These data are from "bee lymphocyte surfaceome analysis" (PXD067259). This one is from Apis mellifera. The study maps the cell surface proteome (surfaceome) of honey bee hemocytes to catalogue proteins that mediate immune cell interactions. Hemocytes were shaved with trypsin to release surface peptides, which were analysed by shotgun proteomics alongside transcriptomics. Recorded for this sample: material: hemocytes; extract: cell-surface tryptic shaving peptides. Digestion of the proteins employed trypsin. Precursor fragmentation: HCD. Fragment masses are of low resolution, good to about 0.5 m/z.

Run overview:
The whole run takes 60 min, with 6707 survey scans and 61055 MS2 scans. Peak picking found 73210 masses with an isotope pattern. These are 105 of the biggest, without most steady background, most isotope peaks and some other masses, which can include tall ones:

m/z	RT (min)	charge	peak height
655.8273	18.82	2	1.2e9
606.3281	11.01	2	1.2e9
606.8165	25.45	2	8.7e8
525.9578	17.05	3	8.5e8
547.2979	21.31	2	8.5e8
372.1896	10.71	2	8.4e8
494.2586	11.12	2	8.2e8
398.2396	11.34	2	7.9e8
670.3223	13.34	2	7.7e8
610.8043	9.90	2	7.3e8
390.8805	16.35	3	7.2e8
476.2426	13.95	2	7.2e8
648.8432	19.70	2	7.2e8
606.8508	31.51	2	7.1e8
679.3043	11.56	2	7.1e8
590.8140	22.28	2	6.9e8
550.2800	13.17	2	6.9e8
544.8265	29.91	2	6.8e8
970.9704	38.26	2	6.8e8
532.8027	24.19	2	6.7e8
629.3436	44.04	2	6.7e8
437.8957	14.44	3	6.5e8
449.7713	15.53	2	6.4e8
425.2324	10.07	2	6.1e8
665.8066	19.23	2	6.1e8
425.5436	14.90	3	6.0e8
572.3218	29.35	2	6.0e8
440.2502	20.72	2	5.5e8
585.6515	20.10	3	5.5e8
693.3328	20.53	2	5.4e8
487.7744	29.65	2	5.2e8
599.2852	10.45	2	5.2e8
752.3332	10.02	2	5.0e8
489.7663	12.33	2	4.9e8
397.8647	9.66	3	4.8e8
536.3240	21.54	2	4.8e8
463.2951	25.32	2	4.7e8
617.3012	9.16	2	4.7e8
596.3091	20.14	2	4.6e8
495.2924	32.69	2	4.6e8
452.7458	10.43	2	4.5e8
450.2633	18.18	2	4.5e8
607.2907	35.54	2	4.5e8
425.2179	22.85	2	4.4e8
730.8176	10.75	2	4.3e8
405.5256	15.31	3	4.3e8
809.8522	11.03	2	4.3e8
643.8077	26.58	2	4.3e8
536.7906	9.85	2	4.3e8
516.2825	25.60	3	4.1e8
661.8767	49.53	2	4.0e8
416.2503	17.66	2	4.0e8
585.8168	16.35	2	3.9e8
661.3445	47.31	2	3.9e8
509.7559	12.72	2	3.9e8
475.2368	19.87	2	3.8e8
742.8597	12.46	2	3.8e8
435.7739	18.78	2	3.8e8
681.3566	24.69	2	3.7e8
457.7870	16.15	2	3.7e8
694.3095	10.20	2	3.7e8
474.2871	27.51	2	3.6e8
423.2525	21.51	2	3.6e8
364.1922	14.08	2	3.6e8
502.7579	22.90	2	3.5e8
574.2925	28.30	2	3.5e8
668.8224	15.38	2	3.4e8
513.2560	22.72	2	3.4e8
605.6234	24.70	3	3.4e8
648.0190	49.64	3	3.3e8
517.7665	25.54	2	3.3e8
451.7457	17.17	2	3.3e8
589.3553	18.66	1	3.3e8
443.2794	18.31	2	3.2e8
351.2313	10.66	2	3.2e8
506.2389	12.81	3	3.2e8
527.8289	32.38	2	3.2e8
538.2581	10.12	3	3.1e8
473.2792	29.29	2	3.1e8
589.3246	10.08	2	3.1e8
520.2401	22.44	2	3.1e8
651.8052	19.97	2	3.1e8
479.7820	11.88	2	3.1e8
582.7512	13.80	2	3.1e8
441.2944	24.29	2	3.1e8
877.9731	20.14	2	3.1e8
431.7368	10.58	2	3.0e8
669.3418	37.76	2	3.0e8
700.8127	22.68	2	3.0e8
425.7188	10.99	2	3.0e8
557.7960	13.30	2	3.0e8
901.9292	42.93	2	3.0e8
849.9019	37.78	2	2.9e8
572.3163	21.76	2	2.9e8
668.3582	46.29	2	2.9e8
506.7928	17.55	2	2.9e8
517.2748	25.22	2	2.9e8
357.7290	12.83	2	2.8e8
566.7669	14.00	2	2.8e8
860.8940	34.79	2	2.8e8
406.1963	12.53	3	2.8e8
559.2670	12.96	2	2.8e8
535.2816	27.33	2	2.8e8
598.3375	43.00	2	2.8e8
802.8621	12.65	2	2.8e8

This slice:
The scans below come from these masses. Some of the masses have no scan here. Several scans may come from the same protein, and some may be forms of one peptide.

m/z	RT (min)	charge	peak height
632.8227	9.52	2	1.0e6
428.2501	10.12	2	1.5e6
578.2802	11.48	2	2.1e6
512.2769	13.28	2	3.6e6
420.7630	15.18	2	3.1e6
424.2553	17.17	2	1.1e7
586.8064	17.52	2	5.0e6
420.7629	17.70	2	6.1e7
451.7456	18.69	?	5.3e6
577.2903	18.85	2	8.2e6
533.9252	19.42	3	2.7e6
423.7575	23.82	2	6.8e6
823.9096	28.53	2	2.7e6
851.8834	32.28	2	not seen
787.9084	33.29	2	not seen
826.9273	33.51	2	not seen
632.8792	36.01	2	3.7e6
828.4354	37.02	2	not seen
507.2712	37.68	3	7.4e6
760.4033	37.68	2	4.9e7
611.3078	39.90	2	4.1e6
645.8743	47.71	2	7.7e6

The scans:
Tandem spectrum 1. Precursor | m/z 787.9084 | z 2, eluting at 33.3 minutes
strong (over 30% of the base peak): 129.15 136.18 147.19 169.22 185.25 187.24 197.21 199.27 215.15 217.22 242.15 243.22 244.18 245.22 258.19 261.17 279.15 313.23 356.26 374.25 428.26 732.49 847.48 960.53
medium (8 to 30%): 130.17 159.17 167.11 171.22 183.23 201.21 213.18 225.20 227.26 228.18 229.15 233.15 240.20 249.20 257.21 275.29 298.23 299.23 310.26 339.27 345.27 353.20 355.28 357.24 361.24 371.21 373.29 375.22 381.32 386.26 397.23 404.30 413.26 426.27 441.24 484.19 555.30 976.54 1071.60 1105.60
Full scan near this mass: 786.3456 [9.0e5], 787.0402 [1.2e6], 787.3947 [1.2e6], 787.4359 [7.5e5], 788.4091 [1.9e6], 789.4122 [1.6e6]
Putative IDs:
1. ELIENKSM(+15.99)QEIPK: high
Fragment ions: y1-H2O+ at 129.15, y1+ at 147.19, a2+ at 215.15, b2-H2O+ at 225.20, y2-NH3+ at 227.26, b2+ at 243.22, b3+ at 356.26, y6++ at 381.32, y8+ at 976.54, b9-H2O+ at 1071.60

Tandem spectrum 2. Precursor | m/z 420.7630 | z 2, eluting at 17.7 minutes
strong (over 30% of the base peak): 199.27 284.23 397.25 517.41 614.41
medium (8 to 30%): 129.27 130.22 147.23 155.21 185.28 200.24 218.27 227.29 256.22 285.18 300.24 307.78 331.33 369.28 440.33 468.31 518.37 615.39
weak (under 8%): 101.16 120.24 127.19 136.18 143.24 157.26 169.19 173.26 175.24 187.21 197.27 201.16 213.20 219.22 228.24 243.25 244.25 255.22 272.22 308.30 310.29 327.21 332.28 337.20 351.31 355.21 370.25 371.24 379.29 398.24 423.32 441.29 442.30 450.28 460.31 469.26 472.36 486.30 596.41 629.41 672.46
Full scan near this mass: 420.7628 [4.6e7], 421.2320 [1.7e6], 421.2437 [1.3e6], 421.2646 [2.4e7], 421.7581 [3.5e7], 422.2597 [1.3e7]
Putative IDs:
1. LLQEIPK: very low
2. ILQEIPK: very low
Leucine and isoleucine cannot be told apart here.
Fragment ions (first sequence): y1-H2O+ at 129.27, y1+ at 147.23, a2+ at 199.27, b2+ at 227.29, y5++ at 307.78, b3-H2O+ at 337.20, b3+ at 355.21, y4-H2O+ at 468.31, y4+ at 486.30, y5-H2O+ at 596.41, y5+ at 614.41, y5+ isotope at 615.39

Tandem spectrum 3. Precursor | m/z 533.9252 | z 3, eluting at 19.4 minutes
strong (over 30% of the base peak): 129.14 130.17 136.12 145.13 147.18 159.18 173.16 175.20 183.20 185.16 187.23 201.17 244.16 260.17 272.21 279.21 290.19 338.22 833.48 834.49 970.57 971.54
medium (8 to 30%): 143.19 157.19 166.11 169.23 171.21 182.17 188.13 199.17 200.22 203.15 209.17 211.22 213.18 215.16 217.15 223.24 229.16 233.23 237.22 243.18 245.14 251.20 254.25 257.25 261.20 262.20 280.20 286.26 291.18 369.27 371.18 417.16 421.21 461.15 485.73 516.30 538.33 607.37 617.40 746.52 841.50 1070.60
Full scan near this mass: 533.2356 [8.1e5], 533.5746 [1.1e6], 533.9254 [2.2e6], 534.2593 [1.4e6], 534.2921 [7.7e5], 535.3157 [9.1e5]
Putative IDs:
1. SGDASIVHSEVLDDR: high
Fragment ions: b2+ at 145.13, y1-H2O+ at 157.19, y1+ at 175.20, y3++ at 203.15, b3+ at 260.17, y2+ at 290.19, y7++ at 417.16, y8++ at 485.73, y5+ at 617.40, y6+ at 746.52, y7+ at 833.48, y7+ isotope at 834.49, y8+ at 970.57, y8+ isotope at 971.54

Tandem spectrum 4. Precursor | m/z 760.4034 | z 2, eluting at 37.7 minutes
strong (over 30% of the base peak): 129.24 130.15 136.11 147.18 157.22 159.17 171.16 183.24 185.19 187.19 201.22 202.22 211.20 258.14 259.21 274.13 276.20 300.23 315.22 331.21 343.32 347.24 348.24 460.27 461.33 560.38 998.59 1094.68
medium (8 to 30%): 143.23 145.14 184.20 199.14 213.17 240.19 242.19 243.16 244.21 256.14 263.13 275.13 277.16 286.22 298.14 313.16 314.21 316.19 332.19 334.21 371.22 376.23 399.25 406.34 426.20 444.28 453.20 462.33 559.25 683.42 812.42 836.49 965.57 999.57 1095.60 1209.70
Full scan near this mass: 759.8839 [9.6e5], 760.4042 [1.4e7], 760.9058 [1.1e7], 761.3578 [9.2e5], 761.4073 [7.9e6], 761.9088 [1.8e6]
Putative IDs:
1. IGSGELQEFVIAEK: high
Fragment ions: y1-H2O+ at 129.24, a2+ at 143.23, y1+ at 147.18, b2+ at 171.16, b3-H2O+ at 240.19, b3+ at 258.14, y2+ at 276.20, b4-NH3+ at 298.14, b4+ at 315.22, y3+ at 347.24, b5-H2O+ at 426.20, b5+ at 444.28, y4+ at 460.27, y5+ at 559.25

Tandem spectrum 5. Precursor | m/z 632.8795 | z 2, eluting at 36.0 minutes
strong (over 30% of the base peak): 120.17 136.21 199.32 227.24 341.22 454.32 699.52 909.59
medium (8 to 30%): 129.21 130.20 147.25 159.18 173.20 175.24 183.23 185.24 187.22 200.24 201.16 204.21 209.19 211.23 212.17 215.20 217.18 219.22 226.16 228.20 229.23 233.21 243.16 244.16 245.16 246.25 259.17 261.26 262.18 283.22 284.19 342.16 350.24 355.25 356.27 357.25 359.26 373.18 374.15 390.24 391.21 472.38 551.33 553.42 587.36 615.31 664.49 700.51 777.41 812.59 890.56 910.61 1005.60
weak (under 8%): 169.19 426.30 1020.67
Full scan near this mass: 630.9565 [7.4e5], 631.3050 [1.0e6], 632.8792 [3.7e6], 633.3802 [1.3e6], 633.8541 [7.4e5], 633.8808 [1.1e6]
Putative IDs:
1. LLEPLPNEIVK: high
Fragment ions: y1-H2O+ at 129.21, y1+ at 147.25, a2+ at 199.32, b2-H2O+ at 209.19, b2+ at 227.24, y3-H2O+ at 341.22, y6++ at 350.24, b3+ at 356.27, y3+ at 359.26, y6+ at 699.52, y6+ isotope at 700.51, b7+ at 777.41, y7+ at 812.59, y8+ at 909.59, y8+ isotope at 910.61, y9-H2O+ at 1020.67

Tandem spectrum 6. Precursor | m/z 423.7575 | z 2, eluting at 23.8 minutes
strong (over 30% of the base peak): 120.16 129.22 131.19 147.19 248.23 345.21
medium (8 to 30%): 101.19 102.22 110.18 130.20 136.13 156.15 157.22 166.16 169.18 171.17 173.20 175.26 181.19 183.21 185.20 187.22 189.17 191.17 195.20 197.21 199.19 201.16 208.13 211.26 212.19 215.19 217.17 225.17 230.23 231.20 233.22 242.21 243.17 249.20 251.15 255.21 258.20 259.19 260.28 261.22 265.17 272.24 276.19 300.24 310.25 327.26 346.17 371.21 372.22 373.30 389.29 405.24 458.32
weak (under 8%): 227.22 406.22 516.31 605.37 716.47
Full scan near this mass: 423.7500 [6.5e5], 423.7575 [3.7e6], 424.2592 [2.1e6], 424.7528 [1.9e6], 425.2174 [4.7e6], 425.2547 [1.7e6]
Putative IDs:
1. IQFLPTK: fairly high
Fragment ions: immonium F at 120.16, y1-H2O+ at 129.22, y1+ at 147.19, b2-NH3+ at 225.17, b2+ at 242.21, y2+ at 248.23, y3-H2O+ at 327.26, y3+ at 345.21, b3-H2O+ at 371.21, b3+ at 389.29, y4+ at 458.32, y5+ at 605.37, y6-NH3+ at 716.47

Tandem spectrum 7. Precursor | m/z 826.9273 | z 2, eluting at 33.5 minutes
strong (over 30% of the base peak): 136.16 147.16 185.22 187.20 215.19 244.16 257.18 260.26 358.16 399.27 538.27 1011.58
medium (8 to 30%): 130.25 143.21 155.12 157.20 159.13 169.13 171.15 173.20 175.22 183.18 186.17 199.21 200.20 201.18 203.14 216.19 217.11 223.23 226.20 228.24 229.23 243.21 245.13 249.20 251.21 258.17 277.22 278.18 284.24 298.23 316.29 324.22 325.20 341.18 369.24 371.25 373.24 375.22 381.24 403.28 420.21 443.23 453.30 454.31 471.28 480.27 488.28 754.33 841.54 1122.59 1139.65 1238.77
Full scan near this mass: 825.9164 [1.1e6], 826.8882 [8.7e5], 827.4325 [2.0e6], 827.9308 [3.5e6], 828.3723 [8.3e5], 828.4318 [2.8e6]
Putative IDs:
1. NENIVHSEILDEIK: fairly high
Fragment ions: y1+ at 147.16, b2-H2O+ at 226.20, y2-NH3+ at 243.21, b2+ at 244.16, y2+ at 260.26, b3-NH3+ at 341.18, b3+ at 358.16, y3-H2O+ at 371.25, a4+ at 443.23, b4-H2O+ at 453.30, b4+ at 471.28, y7-H2O+ at 841.54

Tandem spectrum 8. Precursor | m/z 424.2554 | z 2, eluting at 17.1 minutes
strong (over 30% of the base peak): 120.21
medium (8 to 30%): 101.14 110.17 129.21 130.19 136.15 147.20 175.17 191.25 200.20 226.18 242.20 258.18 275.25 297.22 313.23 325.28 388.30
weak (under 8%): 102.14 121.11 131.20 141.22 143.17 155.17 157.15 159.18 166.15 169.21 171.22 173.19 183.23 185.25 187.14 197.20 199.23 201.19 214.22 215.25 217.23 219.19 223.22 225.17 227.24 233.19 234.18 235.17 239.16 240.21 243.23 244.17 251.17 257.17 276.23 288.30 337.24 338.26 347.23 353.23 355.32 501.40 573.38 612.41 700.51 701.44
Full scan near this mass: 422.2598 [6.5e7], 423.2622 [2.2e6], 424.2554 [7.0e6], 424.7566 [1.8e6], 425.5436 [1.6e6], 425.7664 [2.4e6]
Putative IDs:
1. FAQLLQK: high
Fragment ions: y1-H2O+ at 129.21, y1+ at 147.20, a2+ at 191.25, b2+ at 219.19, y2-NH3+ at 258.18, y2+ at 275.25, b3+ at 347.23, y3+ at 388.30, y4+ at 501.40, b5+ at 573.38, y5-NH3+ at 612.41, y6+ at 700.51

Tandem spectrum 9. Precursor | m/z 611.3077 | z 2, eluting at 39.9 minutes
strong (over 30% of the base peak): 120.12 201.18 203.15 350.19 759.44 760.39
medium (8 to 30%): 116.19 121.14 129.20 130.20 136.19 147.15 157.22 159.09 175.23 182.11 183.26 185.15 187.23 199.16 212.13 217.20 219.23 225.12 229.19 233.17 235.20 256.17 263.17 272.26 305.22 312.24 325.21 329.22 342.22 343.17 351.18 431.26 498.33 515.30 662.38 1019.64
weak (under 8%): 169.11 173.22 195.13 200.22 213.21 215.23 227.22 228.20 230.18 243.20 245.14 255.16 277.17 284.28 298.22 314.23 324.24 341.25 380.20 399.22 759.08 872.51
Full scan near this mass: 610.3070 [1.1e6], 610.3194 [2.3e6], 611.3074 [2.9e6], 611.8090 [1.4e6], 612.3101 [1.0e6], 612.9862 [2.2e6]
Putative IDs:
1. MAFIPFGEGPR: high
Fragment ions: immonium F at 120.12, y1-H2O+ at 157.22, y1+ or a2+ at 175.23, b2-H2O+ at 185.15, b2+ at 203.15, y2-NH3+ at 255.16, y2+ at 272.26, y3-NH3+ at 312.24, y3+ at 329.22, b3+ at 350.19, b3+ isotope at 351.18, y7++ at 380.20, y5-NH3+ at 498.33, y5+ at 515.30, y6+ at 662.38, y7+ at 759.44, y7+ isotope at 760.39, y8+ at 872.51, y9+ at 1019.64

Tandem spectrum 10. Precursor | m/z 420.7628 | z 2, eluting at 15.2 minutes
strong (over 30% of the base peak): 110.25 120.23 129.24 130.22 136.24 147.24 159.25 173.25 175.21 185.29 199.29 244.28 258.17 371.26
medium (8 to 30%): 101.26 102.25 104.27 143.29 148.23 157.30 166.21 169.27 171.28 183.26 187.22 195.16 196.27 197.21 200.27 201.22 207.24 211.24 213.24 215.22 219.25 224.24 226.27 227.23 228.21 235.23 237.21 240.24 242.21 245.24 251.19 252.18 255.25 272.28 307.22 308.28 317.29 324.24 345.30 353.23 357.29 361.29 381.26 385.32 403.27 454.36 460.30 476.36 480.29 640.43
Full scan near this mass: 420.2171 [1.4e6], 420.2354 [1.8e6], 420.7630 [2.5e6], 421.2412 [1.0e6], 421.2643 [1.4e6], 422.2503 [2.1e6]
Putative IDs:
1. LLQEIPK: low
2. ILQEIPK: low
Leucine and isoleucine cannot be told apart here.
Fragment ions (first sequence): y1-H2O+ at 129.24, y1+ at 147.24, a2+ at 199.29, y2+ at 244.28, y3+ at 357.29

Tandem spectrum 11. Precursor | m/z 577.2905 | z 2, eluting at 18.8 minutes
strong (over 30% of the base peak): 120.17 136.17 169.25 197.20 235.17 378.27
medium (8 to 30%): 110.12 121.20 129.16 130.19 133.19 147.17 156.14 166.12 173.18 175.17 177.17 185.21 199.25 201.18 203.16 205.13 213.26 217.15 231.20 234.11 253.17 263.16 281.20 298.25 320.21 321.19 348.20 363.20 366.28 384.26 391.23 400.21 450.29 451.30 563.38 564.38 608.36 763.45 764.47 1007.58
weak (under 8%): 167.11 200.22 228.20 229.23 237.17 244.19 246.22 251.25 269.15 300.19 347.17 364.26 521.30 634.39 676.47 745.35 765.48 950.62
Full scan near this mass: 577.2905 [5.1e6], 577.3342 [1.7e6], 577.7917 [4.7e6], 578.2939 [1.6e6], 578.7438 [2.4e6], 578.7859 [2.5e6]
Putative IDs:
1. FGDASIISSEK: high
Fragment ions: y1-H2O+ at 129.16, y1+ at 147.17, a2+ at 177.17, b2+ at 205.13, b3+ at 320.21, y3+ at 363.20, b4+ at 391.23, y4+ at 450.29, y5+ at 563.38, y7-H2O+ at 745.35, y7+ at 763.45, b10+ at 1007.58

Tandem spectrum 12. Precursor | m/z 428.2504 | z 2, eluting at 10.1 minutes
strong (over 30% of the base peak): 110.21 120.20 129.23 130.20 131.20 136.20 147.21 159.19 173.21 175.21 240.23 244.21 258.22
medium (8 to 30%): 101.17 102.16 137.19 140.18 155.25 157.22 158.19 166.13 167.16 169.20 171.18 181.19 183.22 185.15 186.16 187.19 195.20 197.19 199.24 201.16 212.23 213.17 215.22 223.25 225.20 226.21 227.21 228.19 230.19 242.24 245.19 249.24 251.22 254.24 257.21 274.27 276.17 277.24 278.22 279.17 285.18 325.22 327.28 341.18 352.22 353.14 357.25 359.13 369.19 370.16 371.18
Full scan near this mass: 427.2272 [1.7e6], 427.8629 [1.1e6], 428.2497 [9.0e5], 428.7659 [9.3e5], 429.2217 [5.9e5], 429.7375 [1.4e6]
Putative IDs:
1. LQQEIPK: fairly high
Fragment ions: y1+ at 147.21, b2-NH3+ at 225.20, b2+ at 242.24, y2+ at 244.21, b3-H2O+ at 352.22, b3-NH3+ at 353.14, y3+ at 357.25

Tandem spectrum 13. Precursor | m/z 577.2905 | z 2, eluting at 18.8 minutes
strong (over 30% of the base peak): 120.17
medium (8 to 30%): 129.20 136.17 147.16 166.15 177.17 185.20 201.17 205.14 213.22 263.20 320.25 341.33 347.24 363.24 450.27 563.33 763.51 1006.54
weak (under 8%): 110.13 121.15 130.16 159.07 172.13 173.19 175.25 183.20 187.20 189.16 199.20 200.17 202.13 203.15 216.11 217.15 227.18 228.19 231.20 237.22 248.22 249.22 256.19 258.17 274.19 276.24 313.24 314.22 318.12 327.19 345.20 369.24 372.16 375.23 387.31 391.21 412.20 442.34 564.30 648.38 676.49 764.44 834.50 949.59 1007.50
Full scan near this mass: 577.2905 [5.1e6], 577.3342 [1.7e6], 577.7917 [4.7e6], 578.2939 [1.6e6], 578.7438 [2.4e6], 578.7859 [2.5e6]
The same precursor as scan 11 and at about the same time. Shared peaks include scan 11's b3+, b4+, b10+, y1+, y3+, y4+, y5+ and y7+.
Putative IDs:
1. FGDASIISSEK: high
Fragment ions: y1-H2O+ at 129.20, y1+ at 147.16, a2+ at 177.17, b2-H2O+ at 187.20, b2+ at 205.14, y2-H2O+ at 258.17, y2+ at 276.24, b3+ at 320.25, y3-H2O+ at 345.20, y3+ at 363.24, b4+ at 391.21, y4+ at 450.27, y5+ at 563.33, y5+ isotope at 564.30, y7+ at 763.51, y7+ isotope at 764.44, y8+ at 834.50, y9+ at 949.59, y10+ at 1006.54, b10+ at 1007.50

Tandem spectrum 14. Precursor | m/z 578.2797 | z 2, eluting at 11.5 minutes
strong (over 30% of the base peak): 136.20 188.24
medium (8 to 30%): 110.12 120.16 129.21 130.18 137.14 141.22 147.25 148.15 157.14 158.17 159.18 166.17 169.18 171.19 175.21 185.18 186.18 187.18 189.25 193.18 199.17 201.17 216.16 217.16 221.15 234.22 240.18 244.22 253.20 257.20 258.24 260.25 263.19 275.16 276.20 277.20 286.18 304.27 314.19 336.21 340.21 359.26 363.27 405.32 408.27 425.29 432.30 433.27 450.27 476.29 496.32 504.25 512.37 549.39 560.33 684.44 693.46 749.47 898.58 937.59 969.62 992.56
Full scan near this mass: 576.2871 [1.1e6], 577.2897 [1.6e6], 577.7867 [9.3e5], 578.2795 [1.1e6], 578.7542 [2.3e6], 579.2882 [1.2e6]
Putative IDs:
1. YGDASIVSSEK: high
Fragment ions: y1-H2O+ at 129.21, y1+ at 147.25, a2+ at 193.18, b2+ at 221.15, y2+ at 276.20, b3+ at 336.21, y3+ at 363.27, y4-H2O+ at 432.30, y4-NH3+ at 433.27, y4+ at 450.27, b5-H2O+ at 476.29, y5+ at 549.39, y7+ at 749.47, y10+ at 992.56

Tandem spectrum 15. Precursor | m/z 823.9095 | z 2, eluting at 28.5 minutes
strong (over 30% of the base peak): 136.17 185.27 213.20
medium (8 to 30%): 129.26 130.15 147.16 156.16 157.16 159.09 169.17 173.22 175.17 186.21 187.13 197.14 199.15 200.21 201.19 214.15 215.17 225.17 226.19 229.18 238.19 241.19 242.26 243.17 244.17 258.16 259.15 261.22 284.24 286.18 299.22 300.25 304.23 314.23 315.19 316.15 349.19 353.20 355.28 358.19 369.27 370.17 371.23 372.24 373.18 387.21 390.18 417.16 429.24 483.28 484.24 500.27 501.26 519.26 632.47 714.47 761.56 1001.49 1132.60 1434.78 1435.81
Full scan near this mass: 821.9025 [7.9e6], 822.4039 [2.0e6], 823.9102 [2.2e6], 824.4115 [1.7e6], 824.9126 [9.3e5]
Putative IDs:
1. IVSSELQEELEENK: fairly high
Fragment ions: y1+ at 147.16, a2+ at 185.27, b2+ at 213.20, y2-H2O+ at 243.17, y2+ at 261.22, b3+ at 300.25, b4-H2O+ at 369.27, y3-H2O+ at 372.24, b4+ at 387.21, y3+ at 390.18, y4-H2O+ at 501.26, y4+ at 519.26, y5+ at 632.47, y8-NH3+ at 1001.49, y12+ at 1434.78

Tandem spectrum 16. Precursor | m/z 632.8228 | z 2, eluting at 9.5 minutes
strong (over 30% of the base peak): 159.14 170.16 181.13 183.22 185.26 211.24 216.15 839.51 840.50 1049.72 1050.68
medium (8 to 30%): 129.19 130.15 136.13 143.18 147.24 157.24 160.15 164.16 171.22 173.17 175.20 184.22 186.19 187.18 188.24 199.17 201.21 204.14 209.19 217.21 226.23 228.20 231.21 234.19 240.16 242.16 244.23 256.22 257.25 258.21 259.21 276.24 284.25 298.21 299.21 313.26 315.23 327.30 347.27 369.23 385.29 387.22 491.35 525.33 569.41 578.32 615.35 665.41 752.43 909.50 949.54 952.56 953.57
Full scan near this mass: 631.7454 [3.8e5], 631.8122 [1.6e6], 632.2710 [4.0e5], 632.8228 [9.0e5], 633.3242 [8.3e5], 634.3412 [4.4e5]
Putative IDs:
1. SQPISSSSGSLSK: high
Fragment ions: y1-H2O+ at 129.19, y1+ at 147.24, b2-NH3+ at 199.17, b2+ at 216.15, y2+ at 234.19, b3+ at 313.26, y3+ at 347.27, y5+ at 491.35, y11++ at 525.33, y6+ at 578.32, y7+ at 665.41, y8+ at 752.43, y9+ at 839.51, y9+ isotope at 840.50, y10+ at 952.56, y10+ isotope at 953.57, y11+ at 1049.72, y11+ isotope at 1050.68

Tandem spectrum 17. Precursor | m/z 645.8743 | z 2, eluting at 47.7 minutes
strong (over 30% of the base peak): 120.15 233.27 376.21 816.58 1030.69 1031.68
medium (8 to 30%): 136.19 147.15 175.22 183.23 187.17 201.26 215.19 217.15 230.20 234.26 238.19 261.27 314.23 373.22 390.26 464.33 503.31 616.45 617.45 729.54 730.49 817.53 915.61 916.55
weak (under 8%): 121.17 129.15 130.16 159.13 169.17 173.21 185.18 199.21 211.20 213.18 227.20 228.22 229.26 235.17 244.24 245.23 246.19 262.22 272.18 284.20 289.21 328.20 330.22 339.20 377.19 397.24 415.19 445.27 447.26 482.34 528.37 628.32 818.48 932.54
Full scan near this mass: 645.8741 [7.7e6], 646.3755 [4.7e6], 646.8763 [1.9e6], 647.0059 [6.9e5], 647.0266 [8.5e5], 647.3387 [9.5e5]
Putative IDs:
1. FIDVSLLITNR: high
Fragment ions: y1+ at 175.22, a2+ at 233.27, b2-NH3+ at 244.24, b2+ at 261.27, y2-NH3+ at 272.18, y2+ at 289.21, y3-NH3+ at 373.22, b3+ at 376.21, b3+ isotope at 377.19, y3+ at 390.26, a4+ at 447.26, y4+ at 503.31, y5+ at 616.45, y5+ isotope at 617.45, y6+ at 729.54, y6+ isotope at 730.49, y7+ at 816.58, y7+ isotope at 817.53, y8+ at 915.61, y8+ isotope at 916.55, y9+ at 1030.69, y9+ isotope at 1031.68

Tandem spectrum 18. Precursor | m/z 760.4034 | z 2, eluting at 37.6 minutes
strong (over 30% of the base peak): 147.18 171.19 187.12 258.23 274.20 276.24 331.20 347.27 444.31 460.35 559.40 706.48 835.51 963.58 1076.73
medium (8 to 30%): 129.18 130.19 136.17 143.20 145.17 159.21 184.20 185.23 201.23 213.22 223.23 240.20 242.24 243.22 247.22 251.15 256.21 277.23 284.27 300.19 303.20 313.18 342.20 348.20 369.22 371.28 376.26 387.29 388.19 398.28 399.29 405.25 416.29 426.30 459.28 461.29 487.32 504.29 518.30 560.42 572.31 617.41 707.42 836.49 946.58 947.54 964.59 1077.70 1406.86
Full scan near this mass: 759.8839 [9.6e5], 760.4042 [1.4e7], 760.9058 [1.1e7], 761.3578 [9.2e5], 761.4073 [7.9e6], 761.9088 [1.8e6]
Same precursor as scan 4 and at about the same time. Recurring here: scan 4's b2+, b3+, b5+, y1+, y2+, y3+, y4+ and y5+.
Putative IDs:
1. IGSGELQEFVIAEK: high
Fragment ions: y1-H2O+ at 129.18, y1-NH3+ at 130.19, a2+ at 143.20, y1+ at 147.18, b2+ at 171.19, b3-H2O+ at 240.20, b3+ at 258.23, y2+ at 276.24, y3+ at 347.27, a5+ at 416.29, b5-H2O+ at 426.30, b5+ at 444.31, y4+ at 460.35, y4+ isotope at 461.29, y5+ at 559.40, y5+ isotope at 560.42, y6+ at 706.48, y6+ isotope at 707.42, y7+ at 835.51, y7+ isotope at 836.49, y8-NH3+ at 946.58, y8-NH3+ isotope at 947.54, y8+ at 963.58, y8+ isotope at 964.59, y9+ at 1076.73, y9+ isotope at 1077.70, y13+ at 1406.86

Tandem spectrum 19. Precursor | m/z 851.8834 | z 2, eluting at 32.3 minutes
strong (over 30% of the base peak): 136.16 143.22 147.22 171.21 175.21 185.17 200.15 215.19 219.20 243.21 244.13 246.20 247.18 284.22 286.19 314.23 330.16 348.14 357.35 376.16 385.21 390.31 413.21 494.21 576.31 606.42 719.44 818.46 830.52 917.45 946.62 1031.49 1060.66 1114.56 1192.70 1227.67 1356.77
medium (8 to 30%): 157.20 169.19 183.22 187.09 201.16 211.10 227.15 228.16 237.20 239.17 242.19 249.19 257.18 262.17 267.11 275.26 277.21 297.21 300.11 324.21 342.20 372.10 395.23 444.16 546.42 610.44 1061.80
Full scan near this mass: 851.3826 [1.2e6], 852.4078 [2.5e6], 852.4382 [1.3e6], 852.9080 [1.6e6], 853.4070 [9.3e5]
Putative IDs:
1. DMTYMNQVISESQR with an M+1 precursor: high
Fragment ions: immonium Y at 136.16, y1-H2O+ at 157.20, y1+ at 175.21, a2+ at 219.20, b2+ at 247.18, b3-H2O+ at 330.16, b3+ at 348.14, y3+ at 390.31, y5+ at 606.42, y6+ at 719.44, y7+ at 818.46, y8+ at 946.62, y9+ at 1060.66, y9+ isotope at 1061.80

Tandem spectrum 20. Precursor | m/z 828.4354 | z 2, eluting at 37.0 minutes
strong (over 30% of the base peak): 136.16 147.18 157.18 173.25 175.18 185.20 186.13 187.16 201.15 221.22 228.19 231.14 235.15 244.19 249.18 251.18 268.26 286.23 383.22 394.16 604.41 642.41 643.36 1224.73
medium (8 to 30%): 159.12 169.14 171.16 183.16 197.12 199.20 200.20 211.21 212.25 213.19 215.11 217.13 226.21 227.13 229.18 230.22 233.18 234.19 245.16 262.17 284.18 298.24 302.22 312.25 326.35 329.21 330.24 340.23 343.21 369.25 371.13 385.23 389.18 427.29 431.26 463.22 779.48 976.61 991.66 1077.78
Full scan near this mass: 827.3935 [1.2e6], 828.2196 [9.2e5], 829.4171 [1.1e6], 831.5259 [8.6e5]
Putative IDs:
1. YDDASIIVHPLDGIK: medium
Fragment ions: y1+ at 147.18, a2+ at 251.18, b3+ at 394.16, y6+ at 642.41, y6+ isotope at 643.36, y7+ at 779.48, y9+ at 991.66, b11+ at 1224.73

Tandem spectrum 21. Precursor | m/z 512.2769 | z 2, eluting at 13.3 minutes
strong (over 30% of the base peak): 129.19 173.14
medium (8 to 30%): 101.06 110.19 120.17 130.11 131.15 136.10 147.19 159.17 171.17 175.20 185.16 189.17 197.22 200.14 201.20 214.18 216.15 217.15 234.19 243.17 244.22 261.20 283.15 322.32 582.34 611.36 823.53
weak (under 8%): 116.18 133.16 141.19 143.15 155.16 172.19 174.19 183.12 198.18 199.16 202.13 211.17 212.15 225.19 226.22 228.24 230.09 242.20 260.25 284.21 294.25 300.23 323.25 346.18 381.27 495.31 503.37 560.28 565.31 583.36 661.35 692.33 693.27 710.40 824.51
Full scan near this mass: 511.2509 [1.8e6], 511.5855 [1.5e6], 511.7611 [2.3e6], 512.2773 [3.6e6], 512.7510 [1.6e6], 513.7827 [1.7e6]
Putative IDs:
1. TVLQSNFSK: high
Fragment ions: immonium F at 120.17, y1-H2O+ at 129.19, y1+ at 147.19, a2+ at 173.14, b2-H2O+ at 183.12, b2+ at 201.20, y2-H2O+ at 216.15, y2+ at 234.19, y3+ at 381.27, y4+ at 495.31, y5-NH3+ at 565.31, y5+ at 582.34, y5+ isotope at 583.36, y6-H2O+ at 692.33, y6+ at 710.40, y7+ at 823.53, y7+ isotope at 824.51

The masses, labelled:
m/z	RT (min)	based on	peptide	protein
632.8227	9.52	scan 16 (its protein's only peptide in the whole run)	SQPISSSSGSLSK	Nucleoporin NUP188 homolog (A0A7M7TF80) (rests on one peptide)
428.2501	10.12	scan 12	LQQEIPK	Uncharacterized protein LOC725681 isoform X1 (A0A7M7GSR0)
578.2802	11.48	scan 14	YGDASIVSSEK	Uncharacterized protein LOC725681 isoform X1 (A0A7M7GSR0)
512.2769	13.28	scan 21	TVLQSNFSK	Cytochrome P450 9e2 (A0A7M7FYK6)
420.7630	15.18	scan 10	LLQEIPK (I or L uncertain)	Uncharacterized protein LOC725681 isoform X1 (A0A7M7GSR0)
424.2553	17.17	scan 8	FAQLLQK	Mitochondrial import inner membrane translocase subunit (A0A7M7G2Z1)
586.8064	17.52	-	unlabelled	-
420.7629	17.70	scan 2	LLQEIPK (only a guess)	Uncharacterized protein LOC725681 isoform X1 (A0A7M7GSR0), if the peptide is right
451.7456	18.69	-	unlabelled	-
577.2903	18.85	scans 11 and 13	FGDASIISSEK	Uncharacterized protein LOC725681 isoform X1 (A0A7M7GSR0)
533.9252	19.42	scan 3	SGDASIVHSEVLDDR	Uncharacterized protein LOC725681 isoform X1 (A0A7M7GSR0)
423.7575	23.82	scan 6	IQFLPTK	Cytochrome P450 9e2 (A0A7M7FYK6)
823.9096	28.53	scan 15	IVSSELQEELEENK	Uncharacterized protein LOC725681 isoform X1 (A0A7M7GSR0)
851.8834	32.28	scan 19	DMTYMNQVISESQR with an M+1 precursor	Cytochrome P450 9e2 (A0A7M7FYK6)
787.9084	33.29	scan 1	ELIENKSM(+15.99)QEIPK	Uncharacterized protein LOC725681 isoform X1 (A0A7M7GSR0)
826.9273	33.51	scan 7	NENIVHSEILDEIK	Uncharacterized protein LOC725681 isoform X1 (A0A7M7GSR0)
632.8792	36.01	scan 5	LLEPLPNEIVK	Uncharacterized protein LOC725681 isoform X1 (A0A7M7GSR0)
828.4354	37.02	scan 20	YDDASIIVHPLDGIK (uncertain)	Uncharacterized protein LOC725681 isoform X1 (A0A7M7GSR0), if the peptide is right
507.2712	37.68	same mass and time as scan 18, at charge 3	IGSGELQEFVIAEK	Mitochondrial import inner membrane translocase subunit (A0A7M7G2Z1)
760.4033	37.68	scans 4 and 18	IGSGELQEFVIAEK	Mitochondrial import inner membrane translocase subunit (A0A7M7G2Z1)
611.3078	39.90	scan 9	MAFIPFGEGPR	Cytochrome P450 9e2 (A0A7M7FYK6)
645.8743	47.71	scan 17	FIDVSLLITNR	Mitochondrial import inner membrane translocase subunit (A0A7M7G2Z1)

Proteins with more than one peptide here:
- Scans 1, 3, 5, 7, 10, 11, 12, 13, 14 and 15: 9 peptides of Uncharacterized protein LOC725681 isoform X1 (LOC725681, A0A7M7GSR0). These scans cover residues 777-789, 893-899, 914-927, 1093-1113, 1470-1480, 1614-1624, 1826-1836 and 2291-2305 of its 3489 residues. Scans 2 and 20 may belong here too.
- Scans 4, 8, 17 and 18: 3 peptides of Mitochondrial import inner membrane translocase subunit (726498, A0A7M7G2Z1). These scans cover residues 11-24 and 67-84 of its 86 residues.
- Scans 6, 9, 19 and 21: 4 peptides of Cytochrome P450 9e2 (LOC724211, A0A7M7FYK6). These scans cover residues 91-99, 237-243, 346-359 and 429-439 of its 496 residues.